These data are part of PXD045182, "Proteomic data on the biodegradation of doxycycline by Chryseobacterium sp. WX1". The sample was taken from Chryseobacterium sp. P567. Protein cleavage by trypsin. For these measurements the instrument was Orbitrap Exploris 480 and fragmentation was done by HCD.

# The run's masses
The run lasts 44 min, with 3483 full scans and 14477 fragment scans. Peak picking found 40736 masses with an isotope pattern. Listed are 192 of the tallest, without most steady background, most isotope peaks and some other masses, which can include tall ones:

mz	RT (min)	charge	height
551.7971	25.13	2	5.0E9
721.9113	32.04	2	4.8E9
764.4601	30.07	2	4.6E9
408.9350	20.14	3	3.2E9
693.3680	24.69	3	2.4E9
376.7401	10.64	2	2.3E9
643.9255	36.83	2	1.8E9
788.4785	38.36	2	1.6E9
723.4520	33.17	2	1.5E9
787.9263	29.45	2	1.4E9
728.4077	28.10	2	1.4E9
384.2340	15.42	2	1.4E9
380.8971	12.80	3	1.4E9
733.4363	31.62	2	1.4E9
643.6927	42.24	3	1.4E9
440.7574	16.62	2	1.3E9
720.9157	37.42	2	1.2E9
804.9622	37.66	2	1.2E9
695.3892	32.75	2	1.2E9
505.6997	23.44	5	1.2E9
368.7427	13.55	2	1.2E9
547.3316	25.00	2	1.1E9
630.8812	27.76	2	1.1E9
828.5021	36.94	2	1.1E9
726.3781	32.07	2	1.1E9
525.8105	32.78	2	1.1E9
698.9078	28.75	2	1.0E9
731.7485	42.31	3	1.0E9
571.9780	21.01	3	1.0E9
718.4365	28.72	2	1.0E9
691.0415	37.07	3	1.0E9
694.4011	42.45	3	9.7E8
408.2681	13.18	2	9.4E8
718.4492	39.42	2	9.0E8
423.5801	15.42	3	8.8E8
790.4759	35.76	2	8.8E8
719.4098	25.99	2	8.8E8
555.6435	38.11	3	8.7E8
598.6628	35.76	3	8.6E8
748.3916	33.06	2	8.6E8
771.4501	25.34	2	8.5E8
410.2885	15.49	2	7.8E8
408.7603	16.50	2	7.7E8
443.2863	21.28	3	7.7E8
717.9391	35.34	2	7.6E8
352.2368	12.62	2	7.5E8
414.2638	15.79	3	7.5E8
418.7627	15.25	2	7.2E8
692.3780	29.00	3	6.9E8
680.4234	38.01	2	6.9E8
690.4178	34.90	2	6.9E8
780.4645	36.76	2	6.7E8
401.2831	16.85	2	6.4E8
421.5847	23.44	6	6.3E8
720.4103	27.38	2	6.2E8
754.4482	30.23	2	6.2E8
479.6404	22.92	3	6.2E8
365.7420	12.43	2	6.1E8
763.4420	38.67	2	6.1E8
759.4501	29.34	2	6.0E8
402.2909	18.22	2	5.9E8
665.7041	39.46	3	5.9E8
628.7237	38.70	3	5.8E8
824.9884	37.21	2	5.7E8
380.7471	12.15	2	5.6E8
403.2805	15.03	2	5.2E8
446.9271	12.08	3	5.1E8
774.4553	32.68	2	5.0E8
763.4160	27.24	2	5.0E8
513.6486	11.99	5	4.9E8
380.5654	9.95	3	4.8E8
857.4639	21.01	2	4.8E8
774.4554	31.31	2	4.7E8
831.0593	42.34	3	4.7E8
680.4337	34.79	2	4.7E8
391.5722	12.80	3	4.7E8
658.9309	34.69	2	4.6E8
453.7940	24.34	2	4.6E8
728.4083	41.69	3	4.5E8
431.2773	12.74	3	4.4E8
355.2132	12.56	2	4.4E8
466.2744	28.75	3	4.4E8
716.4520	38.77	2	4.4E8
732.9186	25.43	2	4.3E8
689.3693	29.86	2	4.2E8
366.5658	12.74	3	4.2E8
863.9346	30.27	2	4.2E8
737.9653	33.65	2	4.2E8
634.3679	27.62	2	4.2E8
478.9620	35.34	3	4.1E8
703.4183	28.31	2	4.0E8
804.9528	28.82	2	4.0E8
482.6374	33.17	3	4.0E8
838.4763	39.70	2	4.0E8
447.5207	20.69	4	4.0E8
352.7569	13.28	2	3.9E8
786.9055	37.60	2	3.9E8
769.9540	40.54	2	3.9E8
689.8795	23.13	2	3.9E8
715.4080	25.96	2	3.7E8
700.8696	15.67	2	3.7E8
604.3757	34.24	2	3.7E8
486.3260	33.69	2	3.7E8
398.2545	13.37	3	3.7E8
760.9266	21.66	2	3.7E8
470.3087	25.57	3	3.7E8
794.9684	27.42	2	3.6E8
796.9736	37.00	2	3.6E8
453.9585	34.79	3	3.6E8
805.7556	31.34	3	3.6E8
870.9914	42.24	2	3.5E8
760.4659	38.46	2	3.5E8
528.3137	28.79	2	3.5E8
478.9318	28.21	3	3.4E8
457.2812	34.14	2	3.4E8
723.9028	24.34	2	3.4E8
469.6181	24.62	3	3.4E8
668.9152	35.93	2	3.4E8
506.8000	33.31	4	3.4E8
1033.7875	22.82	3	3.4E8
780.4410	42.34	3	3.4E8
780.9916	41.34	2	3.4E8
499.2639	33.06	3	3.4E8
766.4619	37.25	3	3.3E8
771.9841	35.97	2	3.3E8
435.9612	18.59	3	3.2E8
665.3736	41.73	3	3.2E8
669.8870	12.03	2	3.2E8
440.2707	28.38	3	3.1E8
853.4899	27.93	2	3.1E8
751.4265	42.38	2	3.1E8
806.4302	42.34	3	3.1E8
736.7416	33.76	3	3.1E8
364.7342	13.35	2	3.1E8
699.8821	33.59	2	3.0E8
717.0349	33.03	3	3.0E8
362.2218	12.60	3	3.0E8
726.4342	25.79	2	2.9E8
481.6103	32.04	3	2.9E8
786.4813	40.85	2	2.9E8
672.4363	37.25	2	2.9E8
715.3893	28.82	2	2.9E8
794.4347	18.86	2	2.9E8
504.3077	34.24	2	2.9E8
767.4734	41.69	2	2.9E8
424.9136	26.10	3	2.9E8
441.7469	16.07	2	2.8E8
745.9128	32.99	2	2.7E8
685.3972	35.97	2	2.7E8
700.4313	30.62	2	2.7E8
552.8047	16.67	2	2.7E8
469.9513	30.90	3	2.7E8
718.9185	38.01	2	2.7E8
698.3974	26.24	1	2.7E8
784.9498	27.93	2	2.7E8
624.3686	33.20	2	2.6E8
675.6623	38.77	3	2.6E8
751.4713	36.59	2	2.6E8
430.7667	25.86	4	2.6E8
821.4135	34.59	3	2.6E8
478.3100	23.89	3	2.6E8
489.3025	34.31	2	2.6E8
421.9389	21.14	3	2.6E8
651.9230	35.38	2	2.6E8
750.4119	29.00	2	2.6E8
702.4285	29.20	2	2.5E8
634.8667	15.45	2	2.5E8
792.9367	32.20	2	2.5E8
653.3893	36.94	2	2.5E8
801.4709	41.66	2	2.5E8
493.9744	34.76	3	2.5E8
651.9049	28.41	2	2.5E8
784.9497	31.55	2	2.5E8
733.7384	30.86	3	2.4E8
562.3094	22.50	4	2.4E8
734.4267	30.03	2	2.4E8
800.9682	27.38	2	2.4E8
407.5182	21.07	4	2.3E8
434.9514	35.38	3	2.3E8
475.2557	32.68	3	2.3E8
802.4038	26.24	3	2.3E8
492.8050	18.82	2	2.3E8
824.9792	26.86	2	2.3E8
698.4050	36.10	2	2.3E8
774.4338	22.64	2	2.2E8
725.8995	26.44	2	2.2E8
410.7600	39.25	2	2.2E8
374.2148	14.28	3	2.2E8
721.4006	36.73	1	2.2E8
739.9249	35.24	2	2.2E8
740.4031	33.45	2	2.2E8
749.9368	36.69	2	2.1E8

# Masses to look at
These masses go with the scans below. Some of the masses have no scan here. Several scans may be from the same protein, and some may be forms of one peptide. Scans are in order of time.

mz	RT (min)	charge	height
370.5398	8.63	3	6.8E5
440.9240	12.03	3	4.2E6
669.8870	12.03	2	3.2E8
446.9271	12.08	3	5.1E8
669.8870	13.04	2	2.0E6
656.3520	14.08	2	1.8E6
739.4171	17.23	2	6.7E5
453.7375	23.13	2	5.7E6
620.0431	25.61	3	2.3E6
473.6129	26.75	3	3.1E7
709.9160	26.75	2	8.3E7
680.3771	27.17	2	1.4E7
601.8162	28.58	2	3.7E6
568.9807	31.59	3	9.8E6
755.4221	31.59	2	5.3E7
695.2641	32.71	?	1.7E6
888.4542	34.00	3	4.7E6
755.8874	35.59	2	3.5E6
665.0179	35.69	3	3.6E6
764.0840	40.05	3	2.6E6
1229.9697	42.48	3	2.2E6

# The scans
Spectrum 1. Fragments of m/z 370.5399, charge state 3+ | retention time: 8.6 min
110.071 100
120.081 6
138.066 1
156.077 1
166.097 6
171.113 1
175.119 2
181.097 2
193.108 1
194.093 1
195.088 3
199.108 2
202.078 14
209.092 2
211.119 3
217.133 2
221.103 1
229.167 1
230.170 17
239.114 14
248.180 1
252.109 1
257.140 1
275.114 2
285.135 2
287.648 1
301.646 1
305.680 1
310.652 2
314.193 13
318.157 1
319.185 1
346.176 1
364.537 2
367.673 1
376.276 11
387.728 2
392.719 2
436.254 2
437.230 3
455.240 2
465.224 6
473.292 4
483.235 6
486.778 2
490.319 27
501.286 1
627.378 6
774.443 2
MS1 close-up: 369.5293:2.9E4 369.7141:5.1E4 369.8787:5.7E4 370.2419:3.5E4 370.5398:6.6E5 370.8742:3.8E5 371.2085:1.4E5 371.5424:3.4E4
Likeliest peptide: HTPFHNK(+229.16)
P(correct): 0.99
From: Elongation factor Tu (tuf, A0A411DI46, Chryseobacterium indologenes)
Annotation:
immonium H: 110.071
immonium F: 120.081
int. TP-CO: 171.113
int. TP-H2O: 181.097
int. TP: 199.108
a2: 211.119
b2-H2O: 221.103
whole tag: 230.170
b2: 239.114
int. HN: 252.109
int. FH-CO: 257.140
int. FH: 285.135
b5-H2O^2: 301.646
y3-NH3^2: 305.680
b5^2: 310.652
y3^2: 314.193
b3-H2O: 318.157
int. TPF: 346.176
precursor-H2O^3: 364.537
b6^2: 367.673
y1: 376.276
y4^2: 387.728
y5^2: 436.254
a4: 455.240
b4-H2O: 465.224
y2-NH3: 473.292
b4: 483.235
y6^2: 486.778
y2: 490.319
y3: 627.378
y4: 774.443

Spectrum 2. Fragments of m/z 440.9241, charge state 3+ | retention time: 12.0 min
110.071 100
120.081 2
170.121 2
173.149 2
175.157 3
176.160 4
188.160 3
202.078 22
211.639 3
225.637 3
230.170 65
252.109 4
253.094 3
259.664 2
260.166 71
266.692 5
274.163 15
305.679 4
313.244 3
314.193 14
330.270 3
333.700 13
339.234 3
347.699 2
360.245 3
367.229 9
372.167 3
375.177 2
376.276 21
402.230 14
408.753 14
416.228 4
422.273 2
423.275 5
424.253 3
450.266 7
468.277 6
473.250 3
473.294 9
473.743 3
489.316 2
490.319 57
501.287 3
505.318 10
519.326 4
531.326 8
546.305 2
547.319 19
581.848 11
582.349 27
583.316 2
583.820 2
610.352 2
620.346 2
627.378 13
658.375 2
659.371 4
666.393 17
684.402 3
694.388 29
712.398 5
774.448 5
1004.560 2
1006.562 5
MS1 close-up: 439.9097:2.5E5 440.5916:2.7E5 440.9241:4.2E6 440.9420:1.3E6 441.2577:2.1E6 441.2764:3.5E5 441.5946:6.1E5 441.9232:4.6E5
Compared with scan 1, this peptide measures about 211.15 Da heavier. Recurring here: scan 1's y1, y2, y3, y3^2 and y4. Moved by the same mass, divided by the ion's charge: scan 1's b2 to 450.266, b4 to 694.388, b5^2 to 416.228, b6^2 to 473.250.
Likeliest peptide: (+229.16)-HT(-18.01)PFHNK(+229.16)
P(correct): 0.80
From: Elongation factor Tu (tuf, A0A411DI46, Chryseobacterium indologenes), if the peptide is right
Annotation:
immonium H: 110.071
immonium F: 120.081
b2^2: 225.637
whole tag: 230.170
int. HN: 252.109
b3^2: 274.163
y3-NH3^2: 305.679
y3^2: 314.193
a1: 339.234
b4^2: 347.699
b1: 367.229
y1: 376.276
b5^2: 416.228
a2: 422.273
b2: 450.266
b6^2: 473.250
y2-NH3: 473.294
y2: 490.319
a3: 519.326
b3: 547.319
y3-NH3: 610.352
y3: 627.378
a4: 666.393
b4: 694.388
y4: 774.448

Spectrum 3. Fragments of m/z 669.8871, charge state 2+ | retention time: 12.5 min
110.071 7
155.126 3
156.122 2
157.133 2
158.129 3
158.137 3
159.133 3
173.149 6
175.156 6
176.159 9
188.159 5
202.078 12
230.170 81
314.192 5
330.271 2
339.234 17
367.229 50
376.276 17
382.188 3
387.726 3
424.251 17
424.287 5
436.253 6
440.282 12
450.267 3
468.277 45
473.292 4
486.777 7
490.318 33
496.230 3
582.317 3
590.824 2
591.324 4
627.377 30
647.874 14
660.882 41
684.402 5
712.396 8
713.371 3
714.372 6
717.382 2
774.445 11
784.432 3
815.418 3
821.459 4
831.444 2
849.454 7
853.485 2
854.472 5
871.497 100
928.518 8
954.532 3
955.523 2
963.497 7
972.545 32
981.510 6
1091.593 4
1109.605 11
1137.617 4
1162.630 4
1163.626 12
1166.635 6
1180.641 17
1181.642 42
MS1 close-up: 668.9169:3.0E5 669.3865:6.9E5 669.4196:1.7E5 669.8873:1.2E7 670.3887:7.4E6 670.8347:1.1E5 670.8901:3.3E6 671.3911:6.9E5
Against scan 1, this peptide measures about 229.16 Da heavier. Recurring here: scan 1's y1, y2, y3, y4, y4^2, y5^2 and y6^2. Shifted by that mass: that scan's b2 to 468.277, b4 to 712.396.
Likeliest peptide: (+229.16)-HTPFHNK(+229.16)
P(correct): 0.99
From: Elongation factor Tu (tuf, A0A411DI46, Chryseobacterium indologenes)
Annotation:
immonium H: 110.071
whole tag: 230.170
a1: 339.234
b1: 367.229
y1: 376.276
int. PFH: 382.188
y4^2: 387.726
y5^2: 436.253
a2: 440.282
b2-H2O: 450.267
b2: 468.277
y2-NH3: 473.292
y6^2: 486.777
y2: 490.318
int. PFHN: 496.230
y3: 627.377
precursor-H2O^2: 660.882
a4: 684.402
b4: 712.396
y4: 774.445
a5: 821.459
b5-H2O: 831.444
b5: 849.454
y5-NH3: 854.472
y5: 871.497
y6-H2O: 954.532
y6-NH3: 955.523
b6: 963.497
y6: 972.545

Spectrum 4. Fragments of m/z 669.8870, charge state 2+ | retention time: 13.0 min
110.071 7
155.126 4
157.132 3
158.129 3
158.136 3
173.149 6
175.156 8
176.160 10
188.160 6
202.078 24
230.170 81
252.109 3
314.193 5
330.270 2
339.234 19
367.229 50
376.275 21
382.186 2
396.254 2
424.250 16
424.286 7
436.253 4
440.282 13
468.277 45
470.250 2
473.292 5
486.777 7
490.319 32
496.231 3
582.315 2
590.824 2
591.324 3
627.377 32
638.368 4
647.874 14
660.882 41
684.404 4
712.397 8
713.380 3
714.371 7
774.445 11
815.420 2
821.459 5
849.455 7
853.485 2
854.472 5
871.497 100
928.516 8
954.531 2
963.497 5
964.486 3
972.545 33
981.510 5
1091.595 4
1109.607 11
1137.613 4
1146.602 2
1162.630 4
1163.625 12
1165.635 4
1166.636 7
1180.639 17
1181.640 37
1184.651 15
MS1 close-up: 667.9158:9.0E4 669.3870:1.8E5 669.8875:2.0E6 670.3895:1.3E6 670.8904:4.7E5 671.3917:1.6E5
The same precursor as scan 3. Shared peaks include scan 3's y1, y2, y3, y4, y5, y5^2, y6 and y6^2.
Likeliest peptide: (+229.16)-HTPFHNK(+229.16)
P(correct): 0.99
From: Elongation factor Tu (tuf, A0A411DI46, Chryseobacterium indologenes)
Annotation:
immonium H: 110.071
whole tag: 230.170
int. HN: 252.109
a1: 339.234
b1: 367.229
y1: 376.275
int. PFH: 382.186
y5^2: 436.253
a2: 440.282
b2: 468.277
y2-NH3: 473.292
y6^2: 486.777
y2: 490.319
int. PFHN: 496.231
y3: 627.377
precursor-H2O^2: 660.882
a4: 684.404
b4: 712.397
y4: 774.445
a5: 821.459
b5: 849.455
y5-NH3: 854.472
y5: 871.497
y6-H2O: 954.531
b6: 963.497
y6: 972.545

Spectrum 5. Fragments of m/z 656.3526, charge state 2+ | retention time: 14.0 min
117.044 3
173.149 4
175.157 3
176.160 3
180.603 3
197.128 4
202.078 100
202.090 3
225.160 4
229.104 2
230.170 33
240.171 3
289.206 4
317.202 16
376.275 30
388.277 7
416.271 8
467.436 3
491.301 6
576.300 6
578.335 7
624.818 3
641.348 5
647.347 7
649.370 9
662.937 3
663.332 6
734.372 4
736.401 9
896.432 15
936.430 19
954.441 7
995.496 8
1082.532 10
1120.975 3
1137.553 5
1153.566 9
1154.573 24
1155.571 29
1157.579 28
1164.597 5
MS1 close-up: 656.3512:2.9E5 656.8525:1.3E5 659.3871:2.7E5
Likeliest peptide: (+229.16)-SVC(+57.02)SGTDK(+229.16)
P(correct): 0.90
From: Fibronectin type-III domain-containing protein (AOB46_19115, A0A0N0ZSV7, Chryseobacterium indologenes)
Annotation:
whole tag: 230.170
a1: 289.206
b1: 317.202
y1: 376.275
a2: 388.277
b2: 416.271
y2: 491.301
b3: 576.300
precursor-H2O^2: 647.347
y4: 649.370
b4: 663.332
y5: 736.401
y6: 896.432
b7: 936.430
y7: 995.496

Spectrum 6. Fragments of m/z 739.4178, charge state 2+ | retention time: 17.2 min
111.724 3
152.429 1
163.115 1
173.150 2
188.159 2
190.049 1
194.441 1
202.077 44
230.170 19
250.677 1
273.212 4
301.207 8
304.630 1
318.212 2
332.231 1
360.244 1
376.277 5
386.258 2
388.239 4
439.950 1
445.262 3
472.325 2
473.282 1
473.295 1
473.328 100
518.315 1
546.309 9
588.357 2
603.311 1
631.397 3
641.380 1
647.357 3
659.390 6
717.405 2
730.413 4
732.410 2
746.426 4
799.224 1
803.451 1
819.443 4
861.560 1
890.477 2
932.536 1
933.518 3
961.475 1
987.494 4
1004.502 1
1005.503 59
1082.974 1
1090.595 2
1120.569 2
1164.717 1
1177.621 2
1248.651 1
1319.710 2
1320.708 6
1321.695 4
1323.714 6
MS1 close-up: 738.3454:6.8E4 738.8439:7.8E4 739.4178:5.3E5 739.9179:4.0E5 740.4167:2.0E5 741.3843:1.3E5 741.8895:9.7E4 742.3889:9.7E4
Likeliest peptide: (+229.16)-ASGTISGSDPK(+229.16)
P(correct): 0.99
From: fumarylacetoacetase (fahA, A0A411DQ65, Chryseobacterium indologenes)
Annotation:
whole tag: 230.170
a1: 273.212
b1: 301.207
a2: 360.244
y1: 376.277
b2: 388.239
b3: 445.262
y2: 473.328
a4: 518.315
b4: 546.309
y3: 588.357
a5: 631.397
b5-H2O: 641.380
b5: 659.390
precursor-H2O^2: 730.413
y5: 732.410
b6: 746.426
b7: 803.451
y6: 819.443
b8: 890.477
y7: 932.536
b9-H2O: 987.494
b9: 1005.503
y9: 1090.595
y10: 1177.621

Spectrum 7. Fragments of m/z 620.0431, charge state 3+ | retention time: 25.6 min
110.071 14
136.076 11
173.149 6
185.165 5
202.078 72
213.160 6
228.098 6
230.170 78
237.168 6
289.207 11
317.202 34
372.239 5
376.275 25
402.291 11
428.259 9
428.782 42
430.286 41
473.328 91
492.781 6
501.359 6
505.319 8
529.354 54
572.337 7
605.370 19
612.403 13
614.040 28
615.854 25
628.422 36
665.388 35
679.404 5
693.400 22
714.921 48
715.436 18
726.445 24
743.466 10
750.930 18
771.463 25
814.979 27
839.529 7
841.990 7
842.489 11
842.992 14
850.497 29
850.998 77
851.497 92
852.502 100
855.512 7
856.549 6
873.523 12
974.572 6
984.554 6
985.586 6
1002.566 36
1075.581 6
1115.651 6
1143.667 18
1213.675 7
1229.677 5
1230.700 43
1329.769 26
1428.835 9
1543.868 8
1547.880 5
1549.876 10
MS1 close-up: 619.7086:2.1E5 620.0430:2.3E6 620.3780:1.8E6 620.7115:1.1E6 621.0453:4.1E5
Likeliest peptide: (+229.16)-SIVVSGTEINRPK(+229.16)
P(correct): 0.99
From: fumarylacetoacetase (fahA, A0A411DQ65, Chryseobacterium indologenes)
Annotation:
int. IV-CO: 185.165
int. IV: 213.160
whole tag: 230.170
y2^2: 237.168
a1: 289.207
b1: 317.202
y4^2: 372.239
y1: 376.275
a2: 402.291
y5^2: 428.782
b2: 430.286
y2: 473.328
a3: 501.359
b3: 529.354
y8^2: 572.337
y3-NH3: 612.403
precursor-H2O^3: 614.040
y9^2: 615.854
b4: 628.422
y10^2: 665.388
b11^2: 693.400
y11^2: 714.921
y4-NH3: 726.445
y4: 743.466
y12^2: 771.463
y5-NH3: 839.529
b7-H2O: 855.512
y5: 856.549
b7: 873.523
a8: 974.572
b8-H2O: 984.554
b8: 1002.566
b9: 1115.651
y8: 1143.667
y9-NH3: 1213.675
y9: 1230.700
y10: 1329.769
y11: 1428.835

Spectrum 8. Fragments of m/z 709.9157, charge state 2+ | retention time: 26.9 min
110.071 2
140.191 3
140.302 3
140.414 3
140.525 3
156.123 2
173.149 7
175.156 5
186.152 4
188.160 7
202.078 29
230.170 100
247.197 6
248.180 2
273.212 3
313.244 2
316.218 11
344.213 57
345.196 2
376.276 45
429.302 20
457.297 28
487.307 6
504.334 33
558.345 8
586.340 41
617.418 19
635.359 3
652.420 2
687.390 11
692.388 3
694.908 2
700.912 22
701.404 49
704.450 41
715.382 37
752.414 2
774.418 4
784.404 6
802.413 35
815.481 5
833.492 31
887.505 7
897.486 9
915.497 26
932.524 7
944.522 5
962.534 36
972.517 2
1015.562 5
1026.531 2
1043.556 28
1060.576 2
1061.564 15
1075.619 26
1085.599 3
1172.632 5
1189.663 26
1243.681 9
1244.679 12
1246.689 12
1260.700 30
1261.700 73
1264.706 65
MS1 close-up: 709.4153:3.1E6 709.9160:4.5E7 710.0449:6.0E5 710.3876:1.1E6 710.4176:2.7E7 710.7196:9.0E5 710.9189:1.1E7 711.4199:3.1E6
Likeliest peptide: (+229.16)-NLEESLQK(+229.16)
P(correct): 0.99
From: Carbamoyl phosphate synthase large chain (carB, A0A411DKQ7, Chryseobacterium indologenes)
Annotation:
whole tag: 230.170
a1: 316.218
b1: 344.213
y1: 376.276
a2: 429.302
b2: 457.297
y2-NH3: 487.307
y2: 504.334
a3: 558.345
b3: 586.340
y3: 617.418
a4: 687.390
precursor-H2O^2: 700.912
precursor-NH3^2: 701.404
y4: 704.450
b4: 715.382
a5: 774.418
b5-H2O: 784.404
b5: 802.413
y5-H2O: 815.481
y5: 833.492
a6: 887.505
b6-H2O: 897.486
b6: 915.497
y6-H2O: 944.522
y6: 962.534
a7: 1015.562
b7-NH3: 1026.531
b7: 1043.556
y7: 1075.619

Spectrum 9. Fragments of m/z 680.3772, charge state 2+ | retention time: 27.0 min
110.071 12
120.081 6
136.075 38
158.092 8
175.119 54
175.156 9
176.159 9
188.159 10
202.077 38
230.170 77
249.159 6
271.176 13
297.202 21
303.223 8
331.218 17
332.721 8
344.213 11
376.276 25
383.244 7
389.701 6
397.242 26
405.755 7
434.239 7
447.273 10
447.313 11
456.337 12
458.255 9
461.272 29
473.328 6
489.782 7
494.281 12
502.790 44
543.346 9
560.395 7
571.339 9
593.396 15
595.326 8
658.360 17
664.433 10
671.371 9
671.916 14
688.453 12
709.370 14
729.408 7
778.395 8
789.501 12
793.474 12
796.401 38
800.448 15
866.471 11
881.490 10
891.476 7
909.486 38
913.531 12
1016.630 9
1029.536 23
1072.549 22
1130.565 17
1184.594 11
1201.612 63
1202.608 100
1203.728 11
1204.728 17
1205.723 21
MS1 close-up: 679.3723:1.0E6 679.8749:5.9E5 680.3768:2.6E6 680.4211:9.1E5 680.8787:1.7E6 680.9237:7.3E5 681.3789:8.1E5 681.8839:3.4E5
Likeliest peptide: (+229.16)-TYTNSLYLR
P(correct): 0.99
From: Uncharacterized protein (EG352_12295, A0AAD1DW29, Chryseobacterium indologenes)
Annotation:
immonium Y: 136.075
y1-NH3: 158.092
y1: 175.119
whole tag: 230.170
y2-NH3: 271.176
a1: 303.223
b1: 331.218
y3-NH3: 434.239
b2: 494.281
b3: 595.326
precursor-H2O^2: 671.371
b4: 709.370
b5-H2O: 778.395
b5: 796.401
y7: 866.471
a6: 881.490
b6-H2O: 891.476
b6: 909.486
y8: 1029.536
b7: 1072.549

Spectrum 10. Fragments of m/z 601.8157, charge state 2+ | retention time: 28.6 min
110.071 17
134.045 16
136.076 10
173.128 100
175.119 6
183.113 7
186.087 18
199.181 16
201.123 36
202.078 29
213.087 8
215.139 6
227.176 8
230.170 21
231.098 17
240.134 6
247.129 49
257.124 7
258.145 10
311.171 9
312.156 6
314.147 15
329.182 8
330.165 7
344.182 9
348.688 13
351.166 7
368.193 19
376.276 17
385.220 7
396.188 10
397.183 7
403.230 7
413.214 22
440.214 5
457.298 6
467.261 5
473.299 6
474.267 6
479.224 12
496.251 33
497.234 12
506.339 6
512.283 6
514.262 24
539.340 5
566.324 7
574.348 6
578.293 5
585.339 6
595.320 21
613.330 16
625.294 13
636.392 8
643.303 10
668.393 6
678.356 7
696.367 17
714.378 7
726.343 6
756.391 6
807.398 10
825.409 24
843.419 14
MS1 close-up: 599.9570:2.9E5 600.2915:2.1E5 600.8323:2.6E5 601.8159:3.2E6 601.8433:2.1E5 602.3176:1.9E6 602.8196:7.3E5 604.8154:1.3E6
Likeliest peptide: TVGAGQVTEIID
P(correct): 0.99
From: Elongation factor Tu (tuf, A0A411DI46, Chryseobacterium indologenes)
Annotation:
y1: 134.045
a2: 173.128
b2-H2O: 183.113
int. GQ: 186.087
int. II-CO: 199.181
b2: 201.123
int. TE-H2O: 213.087
int. II: 227.176
int. TE: 231.098
b3-H2O: 240.134
y2: 247.129
int. AGQ: 257.124
b3: 258.145
b4-H2O: 311.171
int. VTE-H2O: 312.156
int. GAGQ: 314.147
b4: 329.182
int. VTE: 330.165
int. TEI: 344.182
b5-H2O: 368.193
b6-H2O: 496.251
b6-NH3: 497.234
b6: 514.262
a7: 585.339
b7-H2O: 595.320
b7: 613.330
b8-H2O: 696.367
b8: 714.378
b9-H2O: 825.409
b9: 843.419

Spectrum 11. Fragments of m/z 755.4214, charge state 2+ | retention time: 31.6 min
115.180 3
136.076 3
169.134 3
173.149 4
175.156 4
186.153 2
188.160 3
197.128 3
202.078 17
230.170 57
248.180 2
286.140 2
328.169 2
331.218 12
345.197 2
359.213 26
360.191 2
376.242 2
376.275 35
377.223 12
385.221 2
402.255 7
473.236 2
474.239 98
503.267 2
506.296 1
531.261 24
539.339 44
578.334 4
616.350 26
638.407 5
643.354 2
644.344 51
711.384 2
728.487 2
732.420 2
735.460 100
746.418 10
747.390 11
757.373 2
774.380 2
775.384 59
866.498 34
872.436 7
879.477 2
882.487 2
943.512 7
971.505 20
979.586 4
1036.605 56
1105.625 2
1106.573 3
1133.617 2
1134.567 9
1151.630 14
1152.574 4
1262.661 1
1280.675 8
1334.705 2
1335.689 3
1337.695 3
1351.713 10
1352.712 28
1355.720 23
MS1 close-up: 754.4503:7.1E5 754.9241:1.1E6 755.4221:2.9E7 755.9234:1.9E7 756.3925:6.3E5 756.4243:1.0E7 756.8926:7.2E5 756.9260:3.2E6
Likeliest peptide: (+229.16)-EN(+0.98)GIMPVYK(+229.16)
P(correct): 0.99
From: Carbamoyl phosphate synthase large chain (carB, A0A411DKQ7, Chryseobacterium indologenes)
Annotation:
immonium Y: 136.076
int. PV-CO: 169.134
int. PV: 197.128
whole tag: 230.170
int. N(+0.98)GI: 286.140
int. MPV: 328.169
a1: 331.218
b1: 359.213
int. PVY: 360.191
y1: 376.275
b2: 474.239
a3: 503.267
b3: 531.261
y2: 539.339
a4: 616.350
y3: 638.407
b4: 644.344
y4: 735.460
precursor-H2O^2: 746.418
a5: 747.390
b5-H2O: 757.373
b5: 775.384
y5: 866.498
b6: 872.436
a7: 943.512
b7: 971.505
y6: 979.586
y7: 1036.605
a8: 1106.573
b8: 1134.567
y8: 1151.630

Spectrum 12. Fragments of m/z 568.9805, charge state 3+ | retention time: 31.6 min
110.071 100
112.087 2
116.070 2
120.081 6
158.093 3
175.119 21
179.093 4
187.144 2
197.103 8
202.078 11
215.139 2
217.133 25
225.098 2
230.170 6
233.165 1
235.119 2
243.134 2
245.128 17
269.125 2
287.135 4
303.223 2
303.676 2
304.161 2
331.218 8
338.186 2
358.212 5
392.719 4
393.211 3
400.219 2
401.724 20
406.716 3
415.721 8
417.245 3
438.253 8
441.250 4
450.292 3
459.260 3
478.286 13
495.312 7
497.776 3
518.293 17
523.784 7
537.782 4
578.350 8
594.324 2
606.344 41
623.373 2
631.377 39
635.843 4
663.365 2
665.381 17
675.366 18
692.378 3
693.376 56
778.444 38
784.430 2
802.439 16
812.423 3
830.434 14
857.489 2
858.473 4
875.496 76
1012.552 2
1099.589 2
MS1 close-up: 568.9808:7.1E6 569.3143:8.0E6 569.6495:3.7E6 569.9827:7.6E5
Likeliest peptide: (+229.16)-TFQSHPFLTLER
P(correct): 0.99
From: Outer membrane protein/protective antigen OMA87 (EU348_01455, A0A411DHR9, Chryseobacterium indologenes)
Annotation:
immonium H: 110.071
immonium R-NH3: 112.087
immonium F: 120.081
y1-NH3: 158.093
y1: 175.119
int. LT-CO: 187.144
int. SH-CO: 197.103
int. LT: 215.139
int. PF-CO: 217.133
int. SH: 225.098
whole tag: 230.170
int. HP: 235.119
int. LE: 243.134
int. PF: 245.128
y2-NH3: 287.135
a1: 303.223
y2: 304.161
b1: 331.218
int. PFL: 358.212
y3-NH3: 400.219
b5-H2O^2: 406.716
b5^2: 415.721
y3: 417.245
y7^2: 438.253
a2: 450.292
int. PFLT: 459.260
b2: 478.286
y8-H2O^2: 497.776
y4: 518.293
b7^2: 537.782
a3: 578.350
b8^2: 594.324
b3: 606.344
y5: 631.377
b9-H2O^2: 635.843
a4: 665.381
b4-H2O: 675.366
b10-H2O^2: 692.378
b4: 693.376
y6: 778.444
a5: 802.439
b5-H2O: 812.423
b5: 830.434
y7-H2O: 857.489
y7-NH3: 858.473
y7: 875.496
y8: 1012.552
y9: 1099.589

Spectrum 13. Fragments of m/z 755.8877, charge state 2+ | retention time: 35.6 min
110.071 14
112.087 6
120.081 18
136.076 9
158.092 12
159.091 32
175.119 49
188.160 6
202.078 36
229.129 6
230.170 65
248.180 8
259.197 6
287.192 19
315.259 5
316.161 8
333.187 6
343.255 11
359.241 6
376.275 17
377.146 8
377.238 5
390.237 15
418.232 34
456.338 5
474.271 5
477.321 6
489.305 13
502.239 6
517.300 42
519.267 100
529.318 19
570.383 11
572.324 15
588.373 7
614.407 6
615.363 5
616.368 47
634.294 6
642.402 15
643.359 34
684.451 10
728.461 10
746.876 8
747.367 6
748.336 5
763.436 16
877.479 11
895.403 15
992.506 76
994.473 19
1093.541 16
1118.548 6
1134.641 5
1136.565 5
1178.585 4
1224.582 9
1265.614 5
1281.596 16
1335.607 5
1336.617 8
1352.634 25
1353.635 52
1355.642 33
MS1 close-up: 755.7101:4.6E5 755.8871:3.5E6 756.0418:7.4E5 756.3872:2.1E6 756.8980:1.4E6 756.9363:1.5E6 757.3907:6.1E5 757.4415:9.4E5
Likeliest peptide: (+229.16)-GMVVFNDWSAR
P(correct): 0.99
From: fumarylacetoacetase (fahA, A0A411DQ65, Chryseobacterium indologenes)
Annotation:
immonium R-NH3: 112.087
immonium F: 120.081
y1-NH3: 158.092
immonium W: 159.091
y1: 175.119
y2-NH3: 229.129
whole tag: 230.170
a1: 259.197
b1: 287.192
y3-NH3: 316.161
y3: 333.187
int. FND: 377.146
a2: 390.237
b2: 418.232
a3: 489.305
y4-NH3: 502.239
b3: 517.300
y4: 519.267
a4: 588.373
b4: 616.368
y5: 634.294
precursor-H2O^2: 746.876
precursor-NH3^2: 747.367
y6: 748.336
b5: 763.436
b6: 877.479
y7: 895.403
b7: 992.506
y8: 994.473
y9: 1093.541
b8: 1178.585
y10: 1224.582
b9: 1265.614

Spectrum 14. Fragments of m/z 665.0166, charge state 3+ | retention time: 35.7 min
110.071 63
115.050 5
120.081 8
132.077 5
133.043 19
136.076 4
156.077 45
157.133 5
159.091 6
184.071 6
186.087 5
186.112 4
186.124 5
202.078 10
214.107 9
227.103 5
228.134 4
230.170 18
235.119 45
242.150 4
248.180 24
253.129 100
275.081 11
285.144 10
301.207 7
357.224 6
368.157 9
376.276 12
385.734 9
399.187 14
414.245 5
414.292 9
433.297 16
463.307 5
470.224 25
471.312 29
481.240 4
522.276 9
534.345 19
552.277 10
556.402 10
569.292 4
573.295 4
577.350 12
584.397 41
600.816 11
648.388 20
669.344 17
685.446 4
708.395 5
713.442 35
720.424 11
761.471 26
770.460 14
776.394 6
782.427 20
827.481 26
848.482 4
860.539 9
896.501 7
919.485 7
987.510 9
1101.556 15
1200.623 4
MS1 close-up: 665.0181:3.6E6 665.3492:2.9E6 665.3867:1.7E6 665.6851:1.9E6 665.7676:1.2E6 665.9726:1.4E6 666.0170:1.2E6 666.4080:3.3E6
Likeliest peptide: (+229.16)-ALGIEGGC(+57.02)NVQLALDPH
P(correct): 0.99
From: Carbamoyl phosphate synthase large chain (carB, A0A411DKQ7, Chryseobacterium indologenes)
Annotation:
immonium H: 110.071
int. GG: 115.050
immonium C(cam): 133.043
y1: 156.077
int. VQ: 228.134
whole tag: 230.170
y2-H2O: 235.119
int. QL: 242.150
y2: 253.129
int. C(+57.02)N: 275.081
b1: 301.207
y3: 368.157
b2: 414.292
b3: 471.312
y4: 481.240
y5: 552.277
a4: 556.402
b4: 584.397
a5: 685.446
b5: 713.442
b6: 770.460
y7-NH3: 776.394
b7: 827.481
b8: 987.510
b9: 1101.556
b10: 1200.623

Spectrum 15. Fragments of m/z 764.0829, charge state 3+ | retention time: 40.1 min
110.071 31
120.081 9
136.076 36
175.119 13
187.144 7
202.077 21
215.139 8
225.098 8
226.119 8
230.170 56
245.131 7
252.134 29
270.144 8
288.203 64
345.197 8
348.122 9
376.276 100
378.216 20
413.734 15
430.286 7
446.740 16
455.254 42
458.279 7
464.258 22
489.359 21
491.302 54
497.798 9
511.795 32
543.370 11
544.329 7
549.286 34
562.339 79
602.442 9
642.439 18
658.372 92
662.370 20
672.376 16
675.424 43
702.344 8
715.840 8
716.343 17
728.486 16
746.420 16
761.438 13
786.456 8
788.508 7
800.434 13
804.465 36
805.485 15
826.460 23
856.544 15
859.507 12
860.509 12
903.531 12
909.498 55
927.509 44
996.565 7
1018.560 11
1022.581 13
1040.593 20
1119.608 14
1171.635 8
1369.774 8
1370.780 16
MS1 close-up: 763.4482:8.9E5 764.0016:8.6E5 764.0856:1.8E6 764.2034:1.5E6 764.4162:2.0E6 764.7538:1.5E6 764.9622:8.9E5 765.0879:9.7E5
Likeliest peptide: (+229.16)-INSNPATIMTDVEIADK(+229.16)
P(correct): 0.98
From: Carbamoyl phosphate synthase large chain (carB, A0A411DKQ7, Chryseobacterium indologenes)
Annotation:
int. TI-CO: 187.144
int. TI: 215.139
whole tag: 230.170
int. IM: 245.131
int. PAT-H2O: 252.134
int. PAT: 270.144
int. MTD: 348.122
y1: 376.276
y2: 491.302
b3: 544.329
y3: 562.339
b4: 658.372
y4: 675.424
y5-H2O: 786.456
y5: 804.465
b6: 826.460
y6: 903.531
b7-H2O: 909.498
b7: 927.509
y7: 1018.560
b8-H2O: 1022.581
b8: 1040.593
y8: 1119.608
b9: 1171.635

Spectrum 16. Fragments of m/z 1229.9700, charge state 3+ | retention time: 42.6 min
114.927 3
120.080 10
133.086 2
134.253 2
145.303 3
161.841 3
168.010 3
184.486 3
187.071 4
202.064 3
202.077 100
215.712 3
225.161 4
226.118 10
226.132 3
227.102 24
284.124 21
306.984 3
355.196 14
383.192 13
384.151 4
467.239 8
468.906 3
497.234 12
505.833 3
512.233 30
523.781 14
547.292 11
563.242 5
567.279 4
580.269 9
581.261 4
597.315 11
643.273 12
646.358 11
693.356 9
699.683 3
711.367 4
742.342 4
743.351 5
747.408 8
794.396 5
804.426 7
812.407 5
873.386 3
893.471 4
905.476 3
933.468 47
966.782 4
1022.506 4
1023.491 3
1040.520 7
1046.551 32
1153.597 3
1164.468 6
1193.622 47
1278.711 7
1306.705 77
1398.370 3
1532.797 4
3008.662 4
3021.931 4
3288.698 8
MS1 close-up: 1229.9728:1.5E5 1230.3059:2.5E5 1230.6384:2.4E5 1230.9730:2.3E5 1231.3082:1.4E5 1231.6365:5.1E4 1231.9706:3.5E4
Likeliest peptide: (+229.16)-TTDVTGEIFLPEGVEMVMPGDNLTITVELLQP
P(correct): 0.90
From: Elongation factor Tu (tuf, A0A411DI46, Chryseobacterium indologenes)
Annotation:
immonium F: 120.080
int. GE: 187.071
y2-H2O: 226.118
y2-NH3: 227.102
int. PEG: 284.124
int. PEGV: 383.192
int. PGDN: 384.151
int. PGDNL: 497.234
int. PEGVE: 512.233
b3: 547.292
int. PEGVEM: 643.273
b4: 646.358
b5: 747.408
b6: 804.426
a7: 905.476
b7: 933.468
b8: 1046.551
b9: 1193.622
a10: 1278.711
b10: 1306.705
b12: 1532.797

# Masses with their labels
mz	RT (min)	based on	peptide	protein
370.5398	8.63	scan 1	HTPFHNK(+229.16)	tuf
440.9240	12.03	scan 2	(+229.16)-HT(-18.01)PFHNK(+229.16) (uncertain)	tuf, if the peptide is right
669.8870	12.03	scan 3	(+229.16)-HTPFHNK(+229.16)	tuf
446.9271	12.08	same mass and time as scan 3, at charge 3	(+229.16)-HTPFHNK(+229.16)	tuf
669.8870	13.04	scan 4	(+229.16)-HTPFHNK(+229.16)	tuf
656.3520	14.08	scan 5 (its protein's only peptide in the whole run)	(+229.16)-SVC(+57.02)SGTDK(+229.16)	Fibronectin type-III domain-containing protein (A0A0N0ZSV7) (rests on one peptide)
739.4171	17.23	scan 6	(+229.16)-ASGTISGSDPK(+229.16)	fahA
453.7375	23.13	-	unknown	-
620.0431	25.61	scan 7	(+229.16)-SIVVSGTEINRPK(+229.16)	fahA
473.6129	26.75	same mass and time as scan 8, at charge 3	(+229.16)-NLEESLQK(+229.16)	carB
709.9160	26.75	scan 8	(+229.16)-NLEESLQK(+229.16)	carB
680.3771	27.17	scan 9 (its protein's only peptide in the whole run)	(+229.16)-TYTNSLYLR	Uncharacterized protein (A0AAD1DW29) (rests on one peptide)
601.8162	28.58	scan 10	TVGAGQVTEIID	tuf
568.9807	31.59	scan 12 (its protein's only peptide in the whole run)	(+229.16)-TFQSHPFLTLER	Outer membrane protein/protective antigen OMA87 (A0A411DHR9) (rests on one peptide)
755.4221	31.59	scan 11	(+229.16)-EN(+0.98)GIMPVYK(+229.16)	carB
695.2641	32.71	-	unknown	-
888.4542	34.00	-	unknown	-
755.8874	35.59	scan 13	(+229.16)-GMVVFNDWSAR	fahA
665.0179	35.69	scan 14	(+229.16)-ALGIEGGC(+57.02)NVQLALDPH	carB
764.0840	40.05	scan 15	(+229.16)-INSNPATIMTDVEIADK(+229.16)	carB
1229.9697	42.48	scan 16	(+229.16)-TTDVTGEIFLPEGVEMVMPGDNLTITVELLQP	tuf

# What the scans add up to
- Scans 1, 3, 4, 10 and 16: 3 peptides of Elongation factor Tu (tuf, A0A411DI46, Chryseobacterium indologenes). These scans cover residues 321-327, 336-367 and 384-395 of its 395 residues. Scan 2 may belong here too.
- Scans 6, 7 and 13: 3 peptides of fumarylacetoacetase (fahA, A0A411DQ65, Chryseobacterium indologenes). These scans cover residues 165-177, 227-237 and 346-356 of its 415 residues.
- Scans 8, 11, 14 and 15: 4 peptides of Carbamoyl phosphate synthase large chain (carB, A0A411DKQ7, Chryseobacterium indologenes). These scans cover residues 46-62, 273-289, 387-394 and 513-521 of its 1059 residues.